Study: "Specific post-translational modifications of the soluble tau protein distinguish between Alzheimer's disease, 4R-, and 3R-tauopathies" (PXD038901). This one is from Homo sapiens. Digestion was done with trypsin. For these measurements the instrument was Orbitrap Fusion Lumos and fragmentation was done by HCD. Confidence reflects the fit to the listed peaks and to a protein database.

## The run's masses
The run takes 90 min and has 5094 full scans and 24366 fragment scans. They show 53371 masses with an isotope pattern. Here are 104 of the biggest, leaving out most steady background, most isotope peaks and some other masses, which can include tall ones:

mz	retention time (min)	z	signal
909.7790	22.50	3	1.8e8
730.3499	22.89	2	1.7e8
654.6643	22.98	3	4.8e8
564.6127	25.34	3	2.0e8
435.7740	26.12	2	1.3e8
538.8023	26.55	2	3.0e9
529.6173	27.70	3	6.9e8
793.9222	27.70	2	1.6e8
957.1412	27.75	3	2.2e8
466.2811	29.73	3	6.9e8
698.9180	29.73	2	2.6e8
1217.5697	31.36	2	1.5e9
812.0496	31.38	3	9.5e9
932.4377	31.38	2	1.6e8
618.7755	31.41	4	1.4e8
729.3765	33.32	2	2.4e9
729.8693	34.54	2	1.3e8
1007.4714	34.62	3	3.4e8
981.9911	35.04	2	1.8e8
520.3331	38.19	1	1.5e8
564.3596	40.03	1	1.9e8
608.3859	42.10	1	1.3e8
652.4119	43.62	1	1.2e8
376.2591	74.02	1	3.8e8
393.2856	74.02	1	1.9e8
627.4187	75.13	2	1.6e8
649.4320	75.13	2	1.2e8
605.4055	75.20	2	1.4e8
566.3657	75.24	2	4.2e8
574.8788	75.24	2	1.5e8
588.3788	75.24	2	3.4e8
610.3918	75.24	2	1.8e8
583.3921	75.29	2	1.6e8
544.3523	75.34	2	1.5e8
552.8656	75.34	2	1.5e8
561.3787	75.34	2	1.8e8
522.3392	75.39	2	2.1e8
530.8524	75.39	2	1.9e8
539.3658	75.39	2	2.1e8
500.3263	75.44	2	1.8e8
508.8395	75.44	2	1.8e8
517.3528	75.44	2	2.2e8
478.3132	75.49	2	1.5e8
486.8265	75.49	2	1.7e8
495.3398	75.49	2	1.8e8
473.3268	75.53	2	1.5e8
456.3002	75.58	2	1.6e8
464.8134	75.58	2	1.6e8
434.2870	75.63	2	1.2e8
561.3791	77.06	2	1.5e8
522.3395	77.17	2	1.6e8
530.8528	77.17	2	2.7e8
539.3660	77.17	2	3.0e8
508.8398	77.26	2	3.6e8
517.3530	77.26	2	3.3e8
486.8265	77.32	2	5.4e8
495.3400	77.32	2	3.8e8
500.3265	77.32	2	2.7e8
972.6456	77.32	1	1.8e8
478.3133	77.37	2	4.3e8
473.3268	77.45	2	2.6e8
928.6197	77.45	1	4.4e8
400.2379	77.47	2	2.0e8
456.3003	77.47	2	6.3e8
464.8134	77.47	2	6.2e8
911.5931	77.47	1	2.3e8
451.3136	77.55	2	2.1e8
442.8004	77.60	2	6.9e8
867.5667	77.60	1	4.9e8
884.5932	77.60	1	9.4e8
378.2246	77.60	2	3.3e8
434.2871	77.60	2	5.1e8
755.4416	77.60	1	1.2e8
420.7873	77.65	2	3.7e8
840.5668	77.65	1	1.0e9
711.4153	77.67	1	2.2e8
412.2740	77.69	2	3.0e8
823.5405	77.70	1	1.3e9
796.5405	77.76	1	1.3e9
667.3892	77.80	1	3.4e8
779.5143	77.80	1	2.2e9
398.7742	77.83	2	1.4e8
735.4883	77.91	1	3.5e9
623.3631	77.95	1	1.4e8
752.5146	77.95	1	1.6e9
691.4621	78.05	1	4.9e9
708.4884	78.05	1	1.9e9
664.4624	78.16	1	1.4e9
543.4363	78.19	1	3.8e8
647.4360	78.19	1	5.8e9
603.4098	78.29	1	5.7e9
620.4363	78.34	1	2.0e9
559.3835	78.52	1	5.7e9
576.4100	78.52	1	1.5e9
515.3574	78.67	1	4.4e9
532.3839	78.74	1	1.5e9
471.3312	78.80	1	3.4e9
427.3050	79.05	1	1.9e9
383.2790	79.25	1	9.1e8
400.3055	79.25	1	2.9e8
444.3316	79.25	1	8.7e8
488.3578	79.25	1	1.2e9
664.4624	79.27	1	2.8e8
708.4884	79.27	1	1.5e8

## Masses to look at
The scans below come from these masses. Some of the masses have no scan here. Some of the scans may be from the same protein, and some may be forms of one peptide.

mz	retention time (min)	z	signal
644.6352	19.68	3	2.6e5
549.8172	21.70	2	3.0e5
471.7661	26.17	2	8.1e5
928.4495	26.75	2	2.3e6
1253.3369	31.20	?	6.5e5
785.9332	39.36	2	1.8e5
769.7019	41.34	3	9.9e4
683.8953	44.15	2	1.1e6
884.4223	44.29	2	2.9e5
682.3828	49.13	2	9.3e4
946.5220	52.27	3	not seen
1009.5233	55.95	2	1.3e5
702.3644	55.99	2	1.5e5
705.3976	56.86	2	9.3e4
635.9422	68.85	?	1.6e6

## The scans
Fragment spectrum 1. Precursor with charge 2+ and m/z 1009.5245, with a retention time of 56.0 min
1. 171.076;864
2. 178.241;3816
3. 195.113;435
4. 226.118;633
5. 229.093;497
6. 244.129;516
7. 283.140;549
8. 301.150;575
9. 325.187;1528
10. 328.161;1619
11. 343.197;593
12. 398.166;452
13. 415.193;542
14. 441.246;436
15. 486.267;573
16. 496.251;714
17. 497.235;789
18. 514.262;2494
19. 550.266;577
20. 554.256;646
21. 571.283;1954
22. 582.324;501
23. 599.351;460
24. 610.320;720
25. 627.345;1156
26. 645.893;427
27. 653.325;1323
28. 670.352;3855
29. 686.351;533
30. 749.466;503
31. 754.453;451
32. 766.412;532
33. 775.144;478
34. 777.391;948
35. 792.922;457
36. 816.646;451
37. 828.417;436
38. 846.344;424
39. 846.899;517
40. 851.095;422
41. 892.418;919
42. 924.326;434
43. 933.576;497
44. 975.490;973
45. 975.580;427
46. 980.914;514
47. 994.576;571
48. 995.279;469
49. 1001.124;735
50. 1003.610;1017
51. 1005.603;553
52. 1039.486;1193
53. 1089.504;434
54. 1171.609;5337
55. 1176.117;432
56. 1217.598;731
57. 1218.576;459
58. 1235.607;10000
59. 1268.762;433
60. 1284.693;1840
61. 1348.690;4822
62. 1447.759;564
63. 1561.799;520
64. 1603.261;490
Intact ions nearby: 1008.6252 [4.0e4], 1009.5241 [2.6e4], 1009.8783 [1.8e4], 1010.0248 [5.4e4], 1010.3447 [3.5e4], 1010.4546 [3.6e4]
Peptide call: (carb)-ISVNNVLPVFDNLM(ox)QQK
Estimated probability: 0.60
Also possible: anything else, 0.40
Protein: Cathepsin D (CTSD, P07339), if the peptide is right
What each peak is: {"y4": 550.266, "y6": 777.391, "y7": 892.418, "y8": 1039.486, "y10": 1235.607, "y11": 1348.690, "y12": 1447.759, "y13": 1561.799, "b2": 244.129, "b3": 343.197, "b5": 571.283, "b6": 670.352, "y4-CH4SO": 486.267, "y5-CH4SO": 599.351, "y7-CH4SO": 828.417, "y8-CH4SO": 975.490, "y10-CH4SO": 1171.609, "y10-H2O": 1217.598, "y10-NH3": 1218.576, "y11-CH4SO": 1284.693, "b2-H2O": 226.118, "b3-H2O": 325.187, "b5-NH3": 554.256, "b6-NH3": 653.325, "b7-NH3": 766.412, "internal NN": 229.093, "internal SVN-H2O": 283.140, "internal SVN": 301.150, "internal VNN": 328.161, "internal SVNN": 415.193, "internal NNVL": 441.246, "internal PVFDNL": 686.351}

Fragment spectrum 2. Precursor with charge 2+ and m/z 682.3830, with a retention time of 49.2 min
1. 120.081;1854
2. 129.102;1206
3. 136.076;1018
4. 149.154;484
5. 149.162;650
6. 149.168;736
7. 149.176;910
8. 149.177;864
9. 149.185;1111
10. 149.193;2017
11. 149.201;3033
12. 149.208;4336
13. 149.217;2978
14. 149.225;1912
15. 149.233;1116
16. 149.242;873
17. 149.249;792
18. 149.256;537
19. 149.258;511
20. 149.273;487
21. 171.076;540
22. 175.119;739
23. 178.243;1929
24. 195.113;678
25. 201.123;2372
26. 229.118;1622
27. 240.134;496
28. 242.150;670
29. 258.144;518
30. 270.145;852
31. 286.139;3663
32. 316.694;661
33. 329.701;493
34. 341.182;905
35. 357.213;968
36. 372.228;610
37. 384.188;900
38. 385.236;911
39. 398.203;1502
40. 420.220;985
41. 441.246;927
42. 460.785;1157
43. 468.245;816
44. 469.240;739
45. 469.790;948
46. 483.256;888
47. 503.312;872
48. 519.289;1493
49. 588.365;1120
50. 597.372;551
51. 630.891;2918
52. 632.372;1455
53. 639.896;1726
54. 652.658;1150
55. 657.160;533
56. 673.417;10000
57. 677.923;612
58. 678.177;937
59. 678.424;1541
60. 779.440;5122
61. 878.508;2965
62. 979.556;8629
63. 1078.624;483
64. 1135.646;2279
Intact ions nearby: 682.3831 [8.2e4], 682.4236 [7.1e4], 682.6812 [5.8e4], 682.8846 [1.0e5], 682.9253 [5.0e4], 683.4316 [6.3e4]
Peptide call: DLGVTVFIVSTGR
Estimated probability: 0.99
Protein: von Willebrand factor A domain-containing protein 1 (VWA1, Q6PCB0)
What each peak is: {"y1": 175.119, "y4": 420.220, "y5": 519.289, "y6": 632.372, "y7": 779.440, "y8": 878.508, "y9": 979.556, "y10": 1078.624, "y11": 1135.646, "b2": 229.118, "b3": 286.139, "b5-H2O": 468.245, "a2": 201.123, "a3": 258.144, "internal GVTV": 357.213, "imm. F": 120.081}

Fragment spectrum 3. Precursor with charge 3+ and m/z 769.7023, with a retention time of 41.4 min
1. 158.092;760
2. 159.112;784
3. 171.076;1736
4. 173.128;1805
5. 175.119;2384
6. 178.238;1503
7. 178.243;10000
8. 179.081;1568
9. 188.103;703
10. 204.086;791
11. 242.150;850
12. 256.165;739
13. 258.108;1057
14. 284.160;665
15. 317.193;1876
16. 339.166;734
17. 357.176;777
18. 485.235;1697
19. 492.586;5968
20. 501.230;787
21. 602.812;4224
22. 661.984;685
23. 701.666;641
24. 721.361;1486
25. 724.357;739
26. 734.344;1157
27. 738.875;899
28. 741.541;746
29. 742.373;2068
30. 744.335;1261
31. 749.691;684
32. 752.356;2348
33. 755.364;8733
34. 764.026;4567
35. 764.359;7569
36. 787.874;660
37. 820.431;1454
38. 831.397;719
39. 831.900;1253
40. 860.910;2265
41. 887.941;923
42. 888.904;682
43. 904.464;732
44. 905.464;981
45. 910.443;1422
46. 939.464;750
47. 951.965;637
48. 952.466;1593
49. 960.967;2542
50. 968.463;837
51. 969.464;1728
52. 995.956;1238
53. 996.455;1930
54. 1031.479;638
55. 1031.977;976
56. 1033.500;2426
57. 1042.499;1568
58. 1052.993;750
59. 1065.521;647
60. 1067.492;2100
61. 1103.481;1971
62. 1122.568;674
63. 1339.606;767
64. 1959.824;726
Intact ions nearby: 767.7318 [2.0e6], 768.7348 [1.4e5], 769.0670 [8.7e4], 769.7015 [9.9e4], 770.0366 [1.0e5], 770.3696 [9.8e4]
Peptide call: (carb)-YYTVFDRDNNRVGFAEAAR
Estimated probability: 0.30
Also possible: anything else, 0.70
Protein: Cathepsin D (CTSD, P07339), if the peptide is right
What each peak is: {"y1": 175.119, "y3": 317.193, "y7": 721.361, "y8": 820.431, "y11(2+)": 602.812, "b8": 1103.481, "b11(2+)": 744.335, "b16(2+)": 995.956, "b17(2+)": 1031.479, "y1-NH3": 158.092, "y15-NH3(2+)": 860.910, "y16-NH3(2+)": 910.443, "y17-NH3(2+)": 960.967, "y18-NH3(2+)": 1042.499, "a1": 179.081, "prec-NH3(3+)": 764.026, "prec-NH3(3+)+i": 764.359, "b16(2+)+i": 996.455, "b17(2+)+i": 1031.977}

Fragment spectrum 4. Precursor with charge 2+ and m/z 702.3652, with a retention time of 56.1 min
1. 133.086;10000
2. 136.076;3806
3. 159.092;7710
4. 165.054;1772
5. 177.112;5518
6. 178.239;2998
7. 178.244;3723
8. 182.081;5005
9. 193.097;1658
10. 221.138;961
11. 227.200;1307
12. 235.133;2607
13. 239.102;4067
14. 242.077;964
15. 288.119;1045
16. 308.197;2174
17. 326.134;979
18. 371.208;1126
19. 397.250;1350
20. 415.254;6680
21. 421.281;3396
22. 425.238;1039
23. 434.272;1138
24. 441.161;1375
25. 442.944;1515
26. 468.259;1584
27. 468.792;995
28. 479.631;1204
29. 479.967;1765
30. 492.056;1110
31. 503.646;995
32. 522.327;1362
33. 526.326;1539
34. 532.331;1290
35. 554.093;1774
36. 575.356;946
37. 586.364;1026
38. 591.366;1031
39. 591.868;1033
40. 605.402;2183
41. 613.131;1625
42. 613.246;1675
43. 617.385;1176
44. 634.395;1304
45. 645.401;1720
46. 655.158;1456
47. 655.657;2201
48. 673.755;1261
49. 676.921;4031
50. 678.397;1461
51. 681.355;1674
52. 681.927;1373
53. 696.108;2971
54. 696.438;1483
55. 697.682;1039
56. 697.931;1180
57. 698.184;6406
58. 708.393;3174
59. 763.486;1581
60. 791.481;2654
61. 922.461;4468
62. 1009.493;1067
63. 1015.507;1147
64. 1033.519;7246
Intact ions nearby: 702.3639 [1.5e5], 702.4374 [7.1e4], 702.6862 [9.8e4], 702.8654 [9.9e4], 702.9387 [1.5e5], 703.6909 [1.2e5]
Peptide call: LAWPPLLTADSGY
Estimated probability: 0.99
Protein: von Willebrand factor A domain-containing protein 1 (VWA1, Q6PCB0)
What each peak is: {"y1": 182.081, "y2": 239.102, "y3": 326.134, "y4": 441.161, "y6": 613.246, "y10": 1033.519, "b3": 371.208, "b4": 468.259, "b6": 678.397, "b7": 791.481, "y10-H2O": 1015.507, "a7": 763.486, "internal TAD": 288.119, "internal PPL": 308.197, "internal PPLL": 421.281, "internal PPLLT": 522.327, "imm. Y": 136.076, "imm. W": 159.092}

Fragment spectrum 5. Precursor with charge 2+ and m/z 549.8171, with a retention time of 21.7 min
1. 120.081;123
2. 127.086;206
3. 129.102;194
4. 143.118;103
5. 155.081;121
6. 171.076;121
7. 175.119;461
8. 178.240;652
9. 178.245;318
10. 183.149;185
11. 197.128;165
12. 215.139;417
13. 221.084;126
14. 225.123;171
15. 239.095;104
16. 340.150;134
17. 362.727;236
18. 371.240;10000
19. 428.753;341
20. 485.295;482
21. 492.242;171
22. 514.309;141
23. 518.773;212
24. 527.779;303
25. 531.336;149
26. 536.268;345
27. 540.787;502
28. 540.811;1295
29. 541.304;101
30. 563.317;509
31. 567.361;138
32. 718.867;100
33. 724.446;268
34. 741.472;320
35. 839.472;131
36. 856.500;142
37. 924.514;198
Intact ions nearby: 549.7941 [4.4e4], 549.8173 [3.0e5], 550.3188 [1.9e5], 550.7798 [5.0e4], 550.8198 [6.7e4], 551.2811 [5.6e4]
Peptide call: EIDPIVTRR
Estimated probability: 0.70
Also possible: ELDPIVTRR, 0.30
Protein: Laminin subunit alpha-2 (LAMA2, P24043) (or a close relative)
What each peak is for the leading candidate: {"y1": 175.119, "y4": 531.336, "y6": 741.472, "y6(2+)": 371.240, "y7": 856.500, "y7(2+)": 428.753, "y8(2+)": 485.295, "b8": 924.514, "y4-NH3": 514.309, "y6-NH3": 724.446, "y6-NH3(2+)": 362.727, "y7-NH3": 839.472, "b2-H2O": 225.123, "b3-H2O": 340.150, "a2": 215.139, "prec-H2O(2+)": 540.811, "prec-NH3(2+)": 541.304, "internal PIVTR": 567.361}

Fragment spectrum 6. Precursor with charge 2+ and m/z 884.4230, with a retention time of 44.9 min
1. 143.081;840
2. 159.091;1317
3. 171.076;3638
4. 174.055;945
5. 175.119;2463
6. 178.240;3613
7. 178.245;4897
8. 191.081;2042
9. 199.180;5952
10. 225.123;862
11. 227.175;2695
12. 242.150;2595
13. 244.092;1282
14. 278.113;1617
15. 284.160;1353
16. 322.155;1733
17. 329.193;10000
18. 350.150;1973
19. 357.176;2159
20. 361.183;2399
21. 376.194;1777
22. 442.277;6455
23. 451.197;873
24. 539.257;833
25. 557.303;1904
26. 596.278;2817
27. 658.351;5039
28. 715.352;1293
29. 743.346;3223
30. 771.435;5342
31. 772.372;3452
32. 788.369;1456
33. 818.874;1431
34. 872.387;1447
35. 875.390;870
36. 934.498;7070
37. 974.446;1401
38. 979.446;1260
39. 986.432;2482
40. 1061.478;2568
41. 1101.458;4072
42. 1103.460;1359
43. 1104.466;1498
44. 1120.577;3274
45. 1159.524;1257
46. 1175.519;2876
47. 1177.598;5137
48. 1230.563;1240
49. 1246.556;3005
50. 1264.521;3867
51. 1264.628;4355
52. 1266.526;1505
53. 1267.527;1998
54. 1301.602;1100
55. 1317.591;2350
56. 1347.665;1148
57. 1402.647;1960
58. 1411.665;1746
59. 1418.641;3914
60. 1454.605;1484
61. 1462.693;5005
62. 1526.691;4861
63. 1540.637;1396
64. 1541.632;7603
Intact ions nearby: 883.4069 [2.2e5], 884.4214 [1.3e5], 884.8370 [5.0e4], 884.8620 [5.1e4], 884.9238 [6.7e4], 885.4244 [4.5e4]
Peptide call: IQDM(ox)SGWYLTDLPGR
Estimated probability: 0.99
Protein: Laminin subunit alpha-2 (LAMA2, P24043)
What each peak is: {"y1": 175.119, "y3": 329.193, "y4": 442.277, "y5": 557.303, "y6": 658.351, "y7": 771.435, "y8": 934.498, "y9": 1120.577, "y10": 1177.598, "y11": 1264.628, "y12": 1411.665, "y13": 1526.691, "b2": 242.150, "b3": 357.176, "y12-CH4SO": 1347.665, "y13-CH4SO": 1462.693, "y14-H2O(2+)": 818.874, "b2-NH3": 225.123, "imm. W": 159.091}

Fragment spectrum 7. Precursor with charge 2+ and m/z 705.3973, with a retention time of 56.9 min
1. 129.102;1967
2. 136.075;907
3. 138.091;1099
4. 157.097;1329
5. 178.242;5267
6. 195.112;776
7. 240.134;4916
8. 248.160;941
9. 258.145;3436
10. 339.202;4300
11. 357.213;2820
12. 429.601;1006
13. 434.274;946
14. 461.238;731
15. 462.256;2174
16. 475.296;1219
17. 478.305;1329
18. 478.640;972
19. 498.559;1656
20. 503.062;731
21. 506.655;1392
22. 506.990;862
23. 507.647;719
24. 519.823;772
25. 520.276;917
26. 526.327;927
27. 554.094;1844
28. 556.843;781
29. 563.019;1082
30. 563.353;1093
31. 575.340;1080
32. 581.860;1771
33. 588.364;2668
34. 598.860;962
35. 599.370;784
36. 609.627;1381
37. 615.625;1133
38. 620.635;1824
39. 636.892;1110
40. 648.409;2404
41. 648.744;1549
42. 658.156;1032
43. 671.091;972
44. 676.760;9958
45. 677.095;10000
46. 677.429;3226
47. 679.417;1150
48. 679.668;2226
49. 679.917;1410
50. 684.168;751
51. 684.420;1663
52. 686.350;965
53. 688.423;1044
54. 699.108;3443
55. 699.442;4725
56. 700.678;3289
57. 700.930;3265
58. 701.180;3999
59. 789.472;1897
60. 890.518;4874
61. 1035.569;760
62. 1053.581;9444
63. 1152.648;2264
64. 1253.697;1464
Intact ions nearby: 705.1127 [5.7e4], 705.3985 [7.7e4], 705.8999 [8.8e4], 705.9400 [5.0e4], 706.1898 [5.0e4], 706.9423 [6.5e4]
Peptide call: (carb)-LTVYTTLIDVTK
Estimated probability: 0.85
Also possible: anything else, 0.15
Protein: Acid ceramidase (ASAH1, Q13510)
What each peak is: {"y2": 248.160, "y4": 462.256, "y5": 575.340, "y6": 688.423, "y7": 789.472, "y8": 890.518, "y9": 1053.581, "y10": 1152.648, "y11": 1253.697, "b1": 157.097, "b2": 258.145, "b3": 357.213, "b4": 520.276, "y9-H2O": 1035.569, "b2-H2O": 240.134, "b3-H2O": 339.202, "a1": 129.102, "imm. Y": 136.075}

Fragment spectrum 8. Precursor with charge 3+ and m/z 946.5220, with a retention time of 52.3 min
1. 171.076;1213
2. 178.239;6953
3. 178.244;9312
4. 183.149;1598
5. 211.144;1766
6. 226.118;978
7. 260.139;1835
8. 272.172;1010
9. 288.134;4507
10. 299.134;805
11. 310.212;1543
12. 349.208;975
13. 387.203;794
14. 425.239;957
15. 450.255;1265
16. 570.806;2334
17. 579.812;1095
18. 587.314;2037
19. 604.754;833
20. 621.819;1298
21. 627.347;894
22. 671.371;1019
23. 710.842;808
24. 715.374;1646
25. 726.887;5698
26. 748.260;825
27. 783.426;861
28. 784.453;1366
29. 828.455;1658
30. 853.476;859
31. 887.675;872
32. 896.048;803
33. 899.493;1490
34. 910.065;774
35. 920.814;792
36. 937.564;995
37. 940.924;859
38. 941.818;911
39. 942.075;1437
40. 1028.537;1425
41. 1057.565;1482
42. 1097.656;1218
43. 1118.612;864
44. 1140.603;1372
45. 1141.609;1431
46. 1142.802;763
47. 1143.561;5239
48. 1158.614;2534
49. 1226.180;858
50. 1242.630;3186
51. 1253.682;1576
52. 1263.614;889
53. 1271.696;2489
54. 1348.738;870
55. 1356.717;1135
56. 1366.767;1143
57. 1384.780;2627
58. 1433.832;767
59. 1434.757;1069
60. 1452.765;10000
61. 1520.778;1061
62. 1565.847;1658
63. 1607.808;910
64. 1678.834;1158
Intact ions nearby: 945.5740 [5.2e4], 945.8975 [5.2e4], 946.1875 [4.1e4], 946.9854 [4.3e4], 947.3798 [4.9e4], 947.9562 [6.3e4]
Peptide call: TWVTLKAEQTILPLVDEALQHTTTK with an M+1 precursor
Estimated probability: 0.99
Protein: Laminin subunit alpha-2 (LAMA2, P24043)
What each peak is: {"y3": 349.208, "y4": 450.255, "y5": 587.314, "y6": 715.374, "y7": 828.455, "y8": 899.493, "y9": 1028.537, "y10": 1143.561, "y11": 1242.630, "y11(2+)": 621.819, "y13": 1452.765, "y13(2+)": 726.887, "y14": 1565.847, "y14(2+)": 783.426, "y20(2+)": 1118.612, "b2": 288.134, "b3": 387.203, "b9": 1057.565, "b10": 1158.614, "b10(2+)": 579.812, "b11": 1271.696, "b12": 1384.780, "y13-H2O": 1434.757, "b10-H2O": 1140.603, "b10-H2O(2+)": 570.806, "b11-H2O": 1253.682, "b11-H2O(2+)": 627.347, "b12-H2O": 1366.767, "a2": 260.139, "internal LP-CO": 183.149, "internal LP": 211.144, "internal PLV": 310.212, "internal PLVD": 425.239, "b10-H2O+i": 1141.609}

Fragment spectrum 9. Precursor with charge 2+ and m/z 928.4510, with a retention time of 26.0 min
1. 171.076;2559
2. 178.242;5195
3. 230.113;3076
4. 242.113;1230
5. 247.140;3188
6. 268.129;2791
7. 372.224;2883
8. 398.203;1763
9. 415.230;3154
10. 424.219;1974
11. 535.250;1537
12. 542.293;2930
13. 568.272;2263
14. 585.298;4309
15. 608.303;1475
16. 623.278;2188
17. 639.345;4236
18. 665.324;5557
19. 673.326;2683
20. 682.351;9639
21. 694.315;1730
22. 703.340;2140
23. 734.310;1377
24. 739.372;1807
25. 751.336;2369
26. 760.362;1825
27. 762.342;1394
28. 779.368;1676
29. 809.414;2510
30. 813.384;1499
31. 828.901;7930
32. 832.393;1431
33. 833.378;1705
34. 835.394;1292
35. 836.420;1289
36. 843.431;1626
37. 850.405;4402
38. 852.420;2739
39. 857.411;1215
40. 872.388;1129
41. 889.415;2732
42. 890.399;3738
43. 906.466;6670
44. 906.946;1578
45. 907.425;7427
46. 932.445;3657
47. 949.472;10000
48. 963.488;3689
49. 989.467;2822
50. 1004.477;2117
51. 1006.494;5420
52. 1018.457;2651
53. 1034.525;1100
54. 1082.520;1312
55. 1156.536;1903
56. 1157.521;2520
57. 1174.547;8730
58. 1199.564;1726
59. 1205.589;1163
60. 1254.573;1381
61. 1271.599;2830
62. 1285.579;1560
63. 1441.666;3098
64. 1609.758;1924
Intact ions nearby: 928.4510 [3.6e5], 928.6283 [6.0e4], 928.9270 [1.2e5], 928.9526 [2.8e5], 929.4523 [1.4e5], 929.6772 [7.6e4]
Peptide call: VGPP(ox)GSNGNPGPP(ox)GPPGPSGK
Estimated probability: 0.30
Also possible: VGPPGSNGNP(ox)GPP(ox)GPPGPSGK, 0.05; anything else, 0.65
Protein: Collagen alpha-1(II) chain (COL2A1, P02458), if the peptide is right
What each peak is for the leading candidate: {"y6": 542.293, "y7": 639.345, "y9": 809.414, "y10": 906.466, "y11": 963.488, "y15(2+)": 673.326, "y19(2+)": 850.405, "b5": 424.219}

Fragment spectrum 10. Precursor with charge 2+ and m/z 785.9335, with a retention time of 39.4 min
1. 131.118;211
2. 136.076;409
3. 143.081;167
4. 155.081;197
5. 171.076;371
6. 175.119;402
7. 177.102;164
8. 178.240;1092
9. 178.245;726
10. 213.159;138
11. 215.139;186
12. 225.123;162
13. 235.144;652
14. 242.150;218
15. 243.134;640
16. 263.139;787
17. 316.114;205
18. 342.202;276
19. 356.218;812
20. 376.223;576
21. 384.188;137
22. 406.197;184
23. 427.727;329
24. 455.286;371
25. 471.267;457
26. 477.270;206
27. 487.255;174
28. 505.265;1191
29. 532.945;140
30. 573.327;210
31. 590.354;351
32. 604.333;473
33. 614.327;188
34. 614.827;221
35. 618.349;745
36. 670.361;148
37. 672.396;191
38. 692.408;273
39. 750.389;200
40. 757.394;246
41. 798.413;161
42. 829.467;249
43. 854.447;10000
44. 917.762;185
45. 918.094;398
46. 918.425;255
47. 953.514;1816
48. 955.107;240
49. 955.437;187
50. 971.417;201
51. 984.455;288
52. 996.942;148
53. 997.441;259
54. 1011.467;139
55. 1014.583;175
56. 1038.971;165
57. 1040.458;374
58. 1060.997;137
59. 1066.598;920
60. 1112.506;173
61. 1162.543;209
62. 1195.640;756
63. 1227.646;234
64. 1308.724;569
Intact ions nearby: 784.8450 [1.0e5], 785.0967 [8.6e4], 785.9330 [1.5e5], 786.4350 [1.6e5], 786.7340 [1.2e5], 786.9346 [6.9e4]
Peptide call: YVLELVPSAQPGAAR
Estimated probability: 0.99
Protein: von Willebrand factor A domain-containing protein 1 (VWA1, Q6PCB0)
What each peak is: {"y1": 175.119, "y5": 471.267, "y7": 670.361, "y8": 757.394, "y9": 854.447, "y9(2+)": 427.727, "y10": 953.514, "y11": 1066.598, "y12": 1195.640, "y13": 1308.724, "b2": 263.139, "b3": 376.223, "b4": 505.265, "b5": 618.349, "b4-H2O": 487.255, "a2": 235.144, "a4": 477.270, "a5": 590.354, "internal AA": 143.081, "internal PG": 155.081, "internal VL": 213.159, "internal LE-CO": 215.139, "internal LE-H2O": 225.123, "internal LE": 243.134, "internal VLE": 342.202, "internal LEL": 356.218, "internal PSAQ": 384.188, "internal VLEL": 455.286, "imm. Y": 136.076}

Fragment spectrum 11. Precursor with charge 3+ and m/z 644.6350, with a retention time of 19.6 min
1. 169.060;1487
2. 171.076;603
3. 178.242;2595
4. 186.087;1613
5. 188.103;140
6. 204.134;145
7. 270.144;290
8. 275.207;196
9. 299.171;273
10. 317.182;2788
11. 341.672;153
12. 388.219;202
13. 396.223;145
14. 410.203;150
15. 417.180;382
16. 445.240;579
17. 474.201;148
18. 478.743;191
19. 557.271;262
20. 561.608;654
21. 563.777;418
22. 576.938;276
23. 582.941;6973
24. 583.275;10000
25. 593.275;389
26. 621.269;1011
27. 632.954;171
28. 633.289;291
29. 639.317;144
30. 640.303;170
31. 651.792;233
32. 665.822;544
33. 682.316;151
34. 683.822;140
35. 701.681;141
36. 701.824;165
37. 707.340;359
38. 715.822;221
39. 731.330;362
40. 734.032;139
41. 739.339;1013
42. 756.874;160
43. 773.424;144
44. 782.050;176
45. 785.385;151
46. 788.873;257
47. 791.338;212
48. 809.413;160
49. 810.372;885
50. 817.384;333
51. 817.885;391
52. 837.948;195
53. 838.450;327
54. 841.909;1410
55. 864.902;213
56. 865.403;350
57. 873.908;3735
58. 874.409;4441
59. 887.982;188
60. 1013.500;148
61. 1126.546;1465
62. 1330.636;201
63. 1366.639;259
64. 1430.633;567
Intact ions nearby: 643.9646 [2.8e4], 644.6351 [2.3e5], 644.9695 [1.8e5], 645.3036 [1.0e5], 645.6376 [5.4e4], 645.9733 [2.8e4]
Peptide call: GQP(ox)GVM(ox)GFP(ox)GPKGNDGAP(ox)GK
Estimated probability: 0.90
Protein: Collagen alpha-1(III) chain (COL3A1, P02461)
What each peak is: {"y2": 204.134, "y3": 317.182, "y4": 388.219, "y5": 445.240, "y8": 731.330, "y10(2+)": 478.743, "y11": 1013.500, "y12": 1126.546, "y12(2+)": 563.777, "y14": 1330.636, "y14(2+)": 665.822, "y15(2+)": 739.339, "y16(2+)": 788.873, "y17(2+)": 817.384, "y18(2+)": 873.908, "y18(3+)": 582.941, "b2": 186.087, "y3-H2O": 299.171, "y15-CH4SO(2+)": 707.340, "y16-CH4SO(2+)": 756.874, "y17-CH4SO(2+)": 785.385, "y18-CH4SO(2+)": 841.909, "y18-NH3(2+)": 865.403, "b2-NH3": 169.060, "internal P(ox)GV": 270.144, "internal P(ox)GPK": 396.223, "internal P(ox)GVM(ox)": 417.180, "internal P(ox)GVM(ox)G": 474.201, "internal P(ox)GVM(ox)GF": 621.269, "y18(3+)+i": 583.275, "y17(2+)+i": 817.885, "y18(2+)+i": 874.409}

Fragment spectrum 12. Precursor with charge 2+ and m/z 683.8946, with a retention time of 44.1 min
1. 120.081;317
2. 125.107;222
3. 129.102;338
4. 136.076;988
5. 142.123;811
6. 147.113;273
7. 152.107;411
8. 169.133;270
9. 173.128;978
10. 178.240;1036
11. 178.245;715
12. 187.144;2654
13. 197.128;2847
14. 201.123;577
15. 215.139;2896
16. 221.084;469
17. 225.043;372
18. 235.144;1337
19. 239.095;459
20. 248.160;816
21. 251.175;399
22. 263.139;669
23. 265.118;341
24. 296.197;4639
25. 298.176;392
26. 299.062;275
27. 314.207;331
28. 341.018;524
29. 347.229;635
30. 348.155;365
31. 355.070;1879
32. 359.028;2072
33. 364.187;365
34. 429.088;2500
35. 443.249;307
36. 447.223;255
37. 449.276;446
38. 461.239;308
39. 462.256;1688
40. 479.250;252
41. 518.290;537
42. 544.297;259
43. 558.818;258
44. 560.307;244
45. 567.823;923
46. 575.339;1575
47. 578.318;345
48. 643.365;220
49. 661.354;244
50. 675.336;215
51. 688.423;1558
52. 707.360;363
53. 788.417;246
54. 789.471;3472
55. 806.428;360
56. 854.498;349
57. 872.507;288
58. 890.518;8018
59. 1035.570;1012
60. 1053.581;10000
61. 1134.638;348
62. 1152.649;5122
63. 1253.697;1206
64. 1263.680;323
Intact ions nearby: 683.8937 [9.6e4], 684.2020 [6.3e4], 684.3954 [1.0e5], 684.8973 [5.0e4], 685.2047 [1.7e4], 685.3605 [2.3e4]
Relative to scan 7, the neutral mass is about 43.01 Da lighter. Recurring here: scan 7's y4, y5, y6, y7, y8, y9, y10 and y11. Moved by the same mass: that scan's b2 to 215.139, b3 to 314.207.
Peptide call: LTVYTTLIDVTK
Estimated probability: 0.99
Protein: Acid ceramidase (ASAH1, Q13510)
What each peak is: {"y1": 147.113, "y2": 248.160, "y3": 347.229, "y4": 462.256, "y5": 575.339, "y6": 688.423, "y7": 789.471, "y8": 890.518, "y9": 1053.581, "y10": 1152.649, "y11": 1253.697, "b2": 215.139, "b3": 314.207, "b5": 578.318, "y1-H2O": 129.102, "y8-H2O": 872.507, "y9-H2O": 1035.570, "y9-H2O(2+)": 518.290, "y10-H2O": 1134.638, "y10-H2O(2+)": 567.823, "b2-H2O": 197.128, "b3-H2O": 296.197, "b5-H2O": 560.307, "b6-H2O": 661.354, "a2": 187.144, "internal TV-CO": 173.128, "internal TV": 201.123, "internal VY-CO": 235.144, "internal VY": 263.139, "internal YT": 265.118, "internal TVY": 364.187, "internal TLID": 443.249, "internal YTTL": 479.250, "imm. Y": 136.076}

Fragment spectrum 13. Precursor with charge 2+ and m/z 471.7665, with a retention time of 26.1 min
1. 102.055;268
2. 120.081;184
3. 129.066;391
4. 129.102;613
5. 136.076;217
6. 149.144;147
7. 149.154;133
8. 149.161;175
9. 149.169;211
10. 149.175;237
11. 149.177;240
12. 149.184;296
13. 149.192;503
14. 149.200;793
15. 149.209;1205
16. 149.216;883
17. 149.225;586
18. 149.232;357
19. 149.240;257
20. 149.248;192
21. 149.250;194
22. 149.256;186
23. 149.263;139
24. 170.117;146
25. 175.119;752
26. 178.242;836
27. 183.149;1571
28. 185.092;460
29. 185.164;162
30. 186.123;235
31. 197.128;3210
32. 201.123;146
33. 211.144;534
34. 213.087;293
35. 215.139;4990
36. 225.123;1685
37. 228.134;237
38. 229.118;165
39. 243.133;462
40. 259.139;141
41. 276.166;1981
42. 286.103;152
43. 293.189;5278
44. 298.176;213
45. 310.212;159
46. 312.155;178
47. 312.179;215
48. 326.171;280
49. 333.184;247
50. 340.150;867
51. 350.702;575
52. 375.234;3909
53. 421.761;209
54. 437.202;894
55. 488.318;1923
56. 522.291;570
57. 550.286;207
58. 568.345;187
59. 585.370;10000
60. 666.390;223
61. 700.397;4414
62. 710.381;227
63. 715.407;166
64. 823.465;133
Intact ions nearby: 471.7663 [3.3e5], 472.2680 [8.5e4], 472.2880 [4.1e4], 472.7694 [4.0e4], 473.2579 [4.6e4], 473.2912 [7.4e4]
Peptide call: EIDPIVTR
Estimated probability: 0.70
Also possible: ELDPIVTR, 0.30
Protein: Laminin subunit alpha-2 (LAMA2, P24043) (or a close relative)
What each peak is for the leading candidate: {"y1": 175.119, "y2": 276.166, "y3": 375.234, "y4": 488.318, "y5": 585.370, "y5(2+)": 293.189, "y6": 700.397, "y6(2+)": 350.702, "b2": 243.133, "y2-NH3": 259.139, "y5-NH3": 568.345, "b2-H2O": 225.123, "b3-H2O": 340.150, "b4-H2O": 437.202, "b5-H2O": 550.286, "a1": 102.055, "a2": 215.139, "internal PI-CO": 183.149, "internal DP-CO": 185.092, "internal VT": 201.123, "internal PI": 211.144, "internal DP": 213.087, "internal ID": 229.118, "internal PIV": 310.212, "internal IDP": 326.171}

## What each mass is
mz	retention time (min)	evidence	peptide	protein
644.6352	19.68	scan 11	GQP(ox)GVM(ox)GFP(ox)GPKGNDGAP(ox)GK	COL3A1
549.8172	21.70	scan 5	EIDPIVTRR (I or L uncertain)	LAMA2 (or a close relative)
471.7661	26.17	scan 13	EIDPIVTR (I or L uncertain)	LAMA2 (or a close relative)
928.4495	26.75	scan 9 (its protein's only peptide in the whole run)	VGPP(ox)GSNGNPGPP(ox)GPPGPSGK (only a guess)	COL2A1, if the peptide is right (rests on one peptide)
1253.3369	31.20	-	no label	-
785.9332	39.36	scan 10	YVLELVPSAQPGAAR	VWA1
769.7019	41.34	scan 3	(carb)-YYTVFDRDNNRVGFAEAAR (only a guess)	CTSD, if the peptide is right
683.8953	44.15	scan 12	LTVYTTLIDVTK	ASAH1
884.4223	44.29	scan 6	IQDM(ox)SGWYLTDLPGR	LAMA2
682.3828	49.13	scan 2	DLGVTVFIVSTGR	VWA1
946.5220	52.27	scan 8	TWVTLKAEQTILPLVDEALQHTTTK with an M+1 precursor	LAMA2
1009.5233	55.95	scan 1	(carb)-ISVNNVLPVFDNLM(ox)QQK (uncertain)	CTSD, if the peptide is right
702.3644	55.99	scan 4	LAWPPLLTADSGY	VWA1
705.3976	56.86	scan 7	(carb)-LTVYTTLIDVTK	ASAH1
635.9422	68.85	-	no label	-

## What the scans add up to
- Scans 2, 4 and 10: 3 peptides of von Willebrand factor A domain-containing protein 1 (VWA1, Q6PCB0). These scans cover residues 160-172 and 230-257 of its 445 residues.
- Scans 5, 6, 8 and 13: 4 peptides of Laminin subunit alpha-2 (LAMA2, P24043). These scans cover residues 265-273, 537-551 and 1184-1208 of its 3122 residues. 2 of the peptides could also come from a close relative.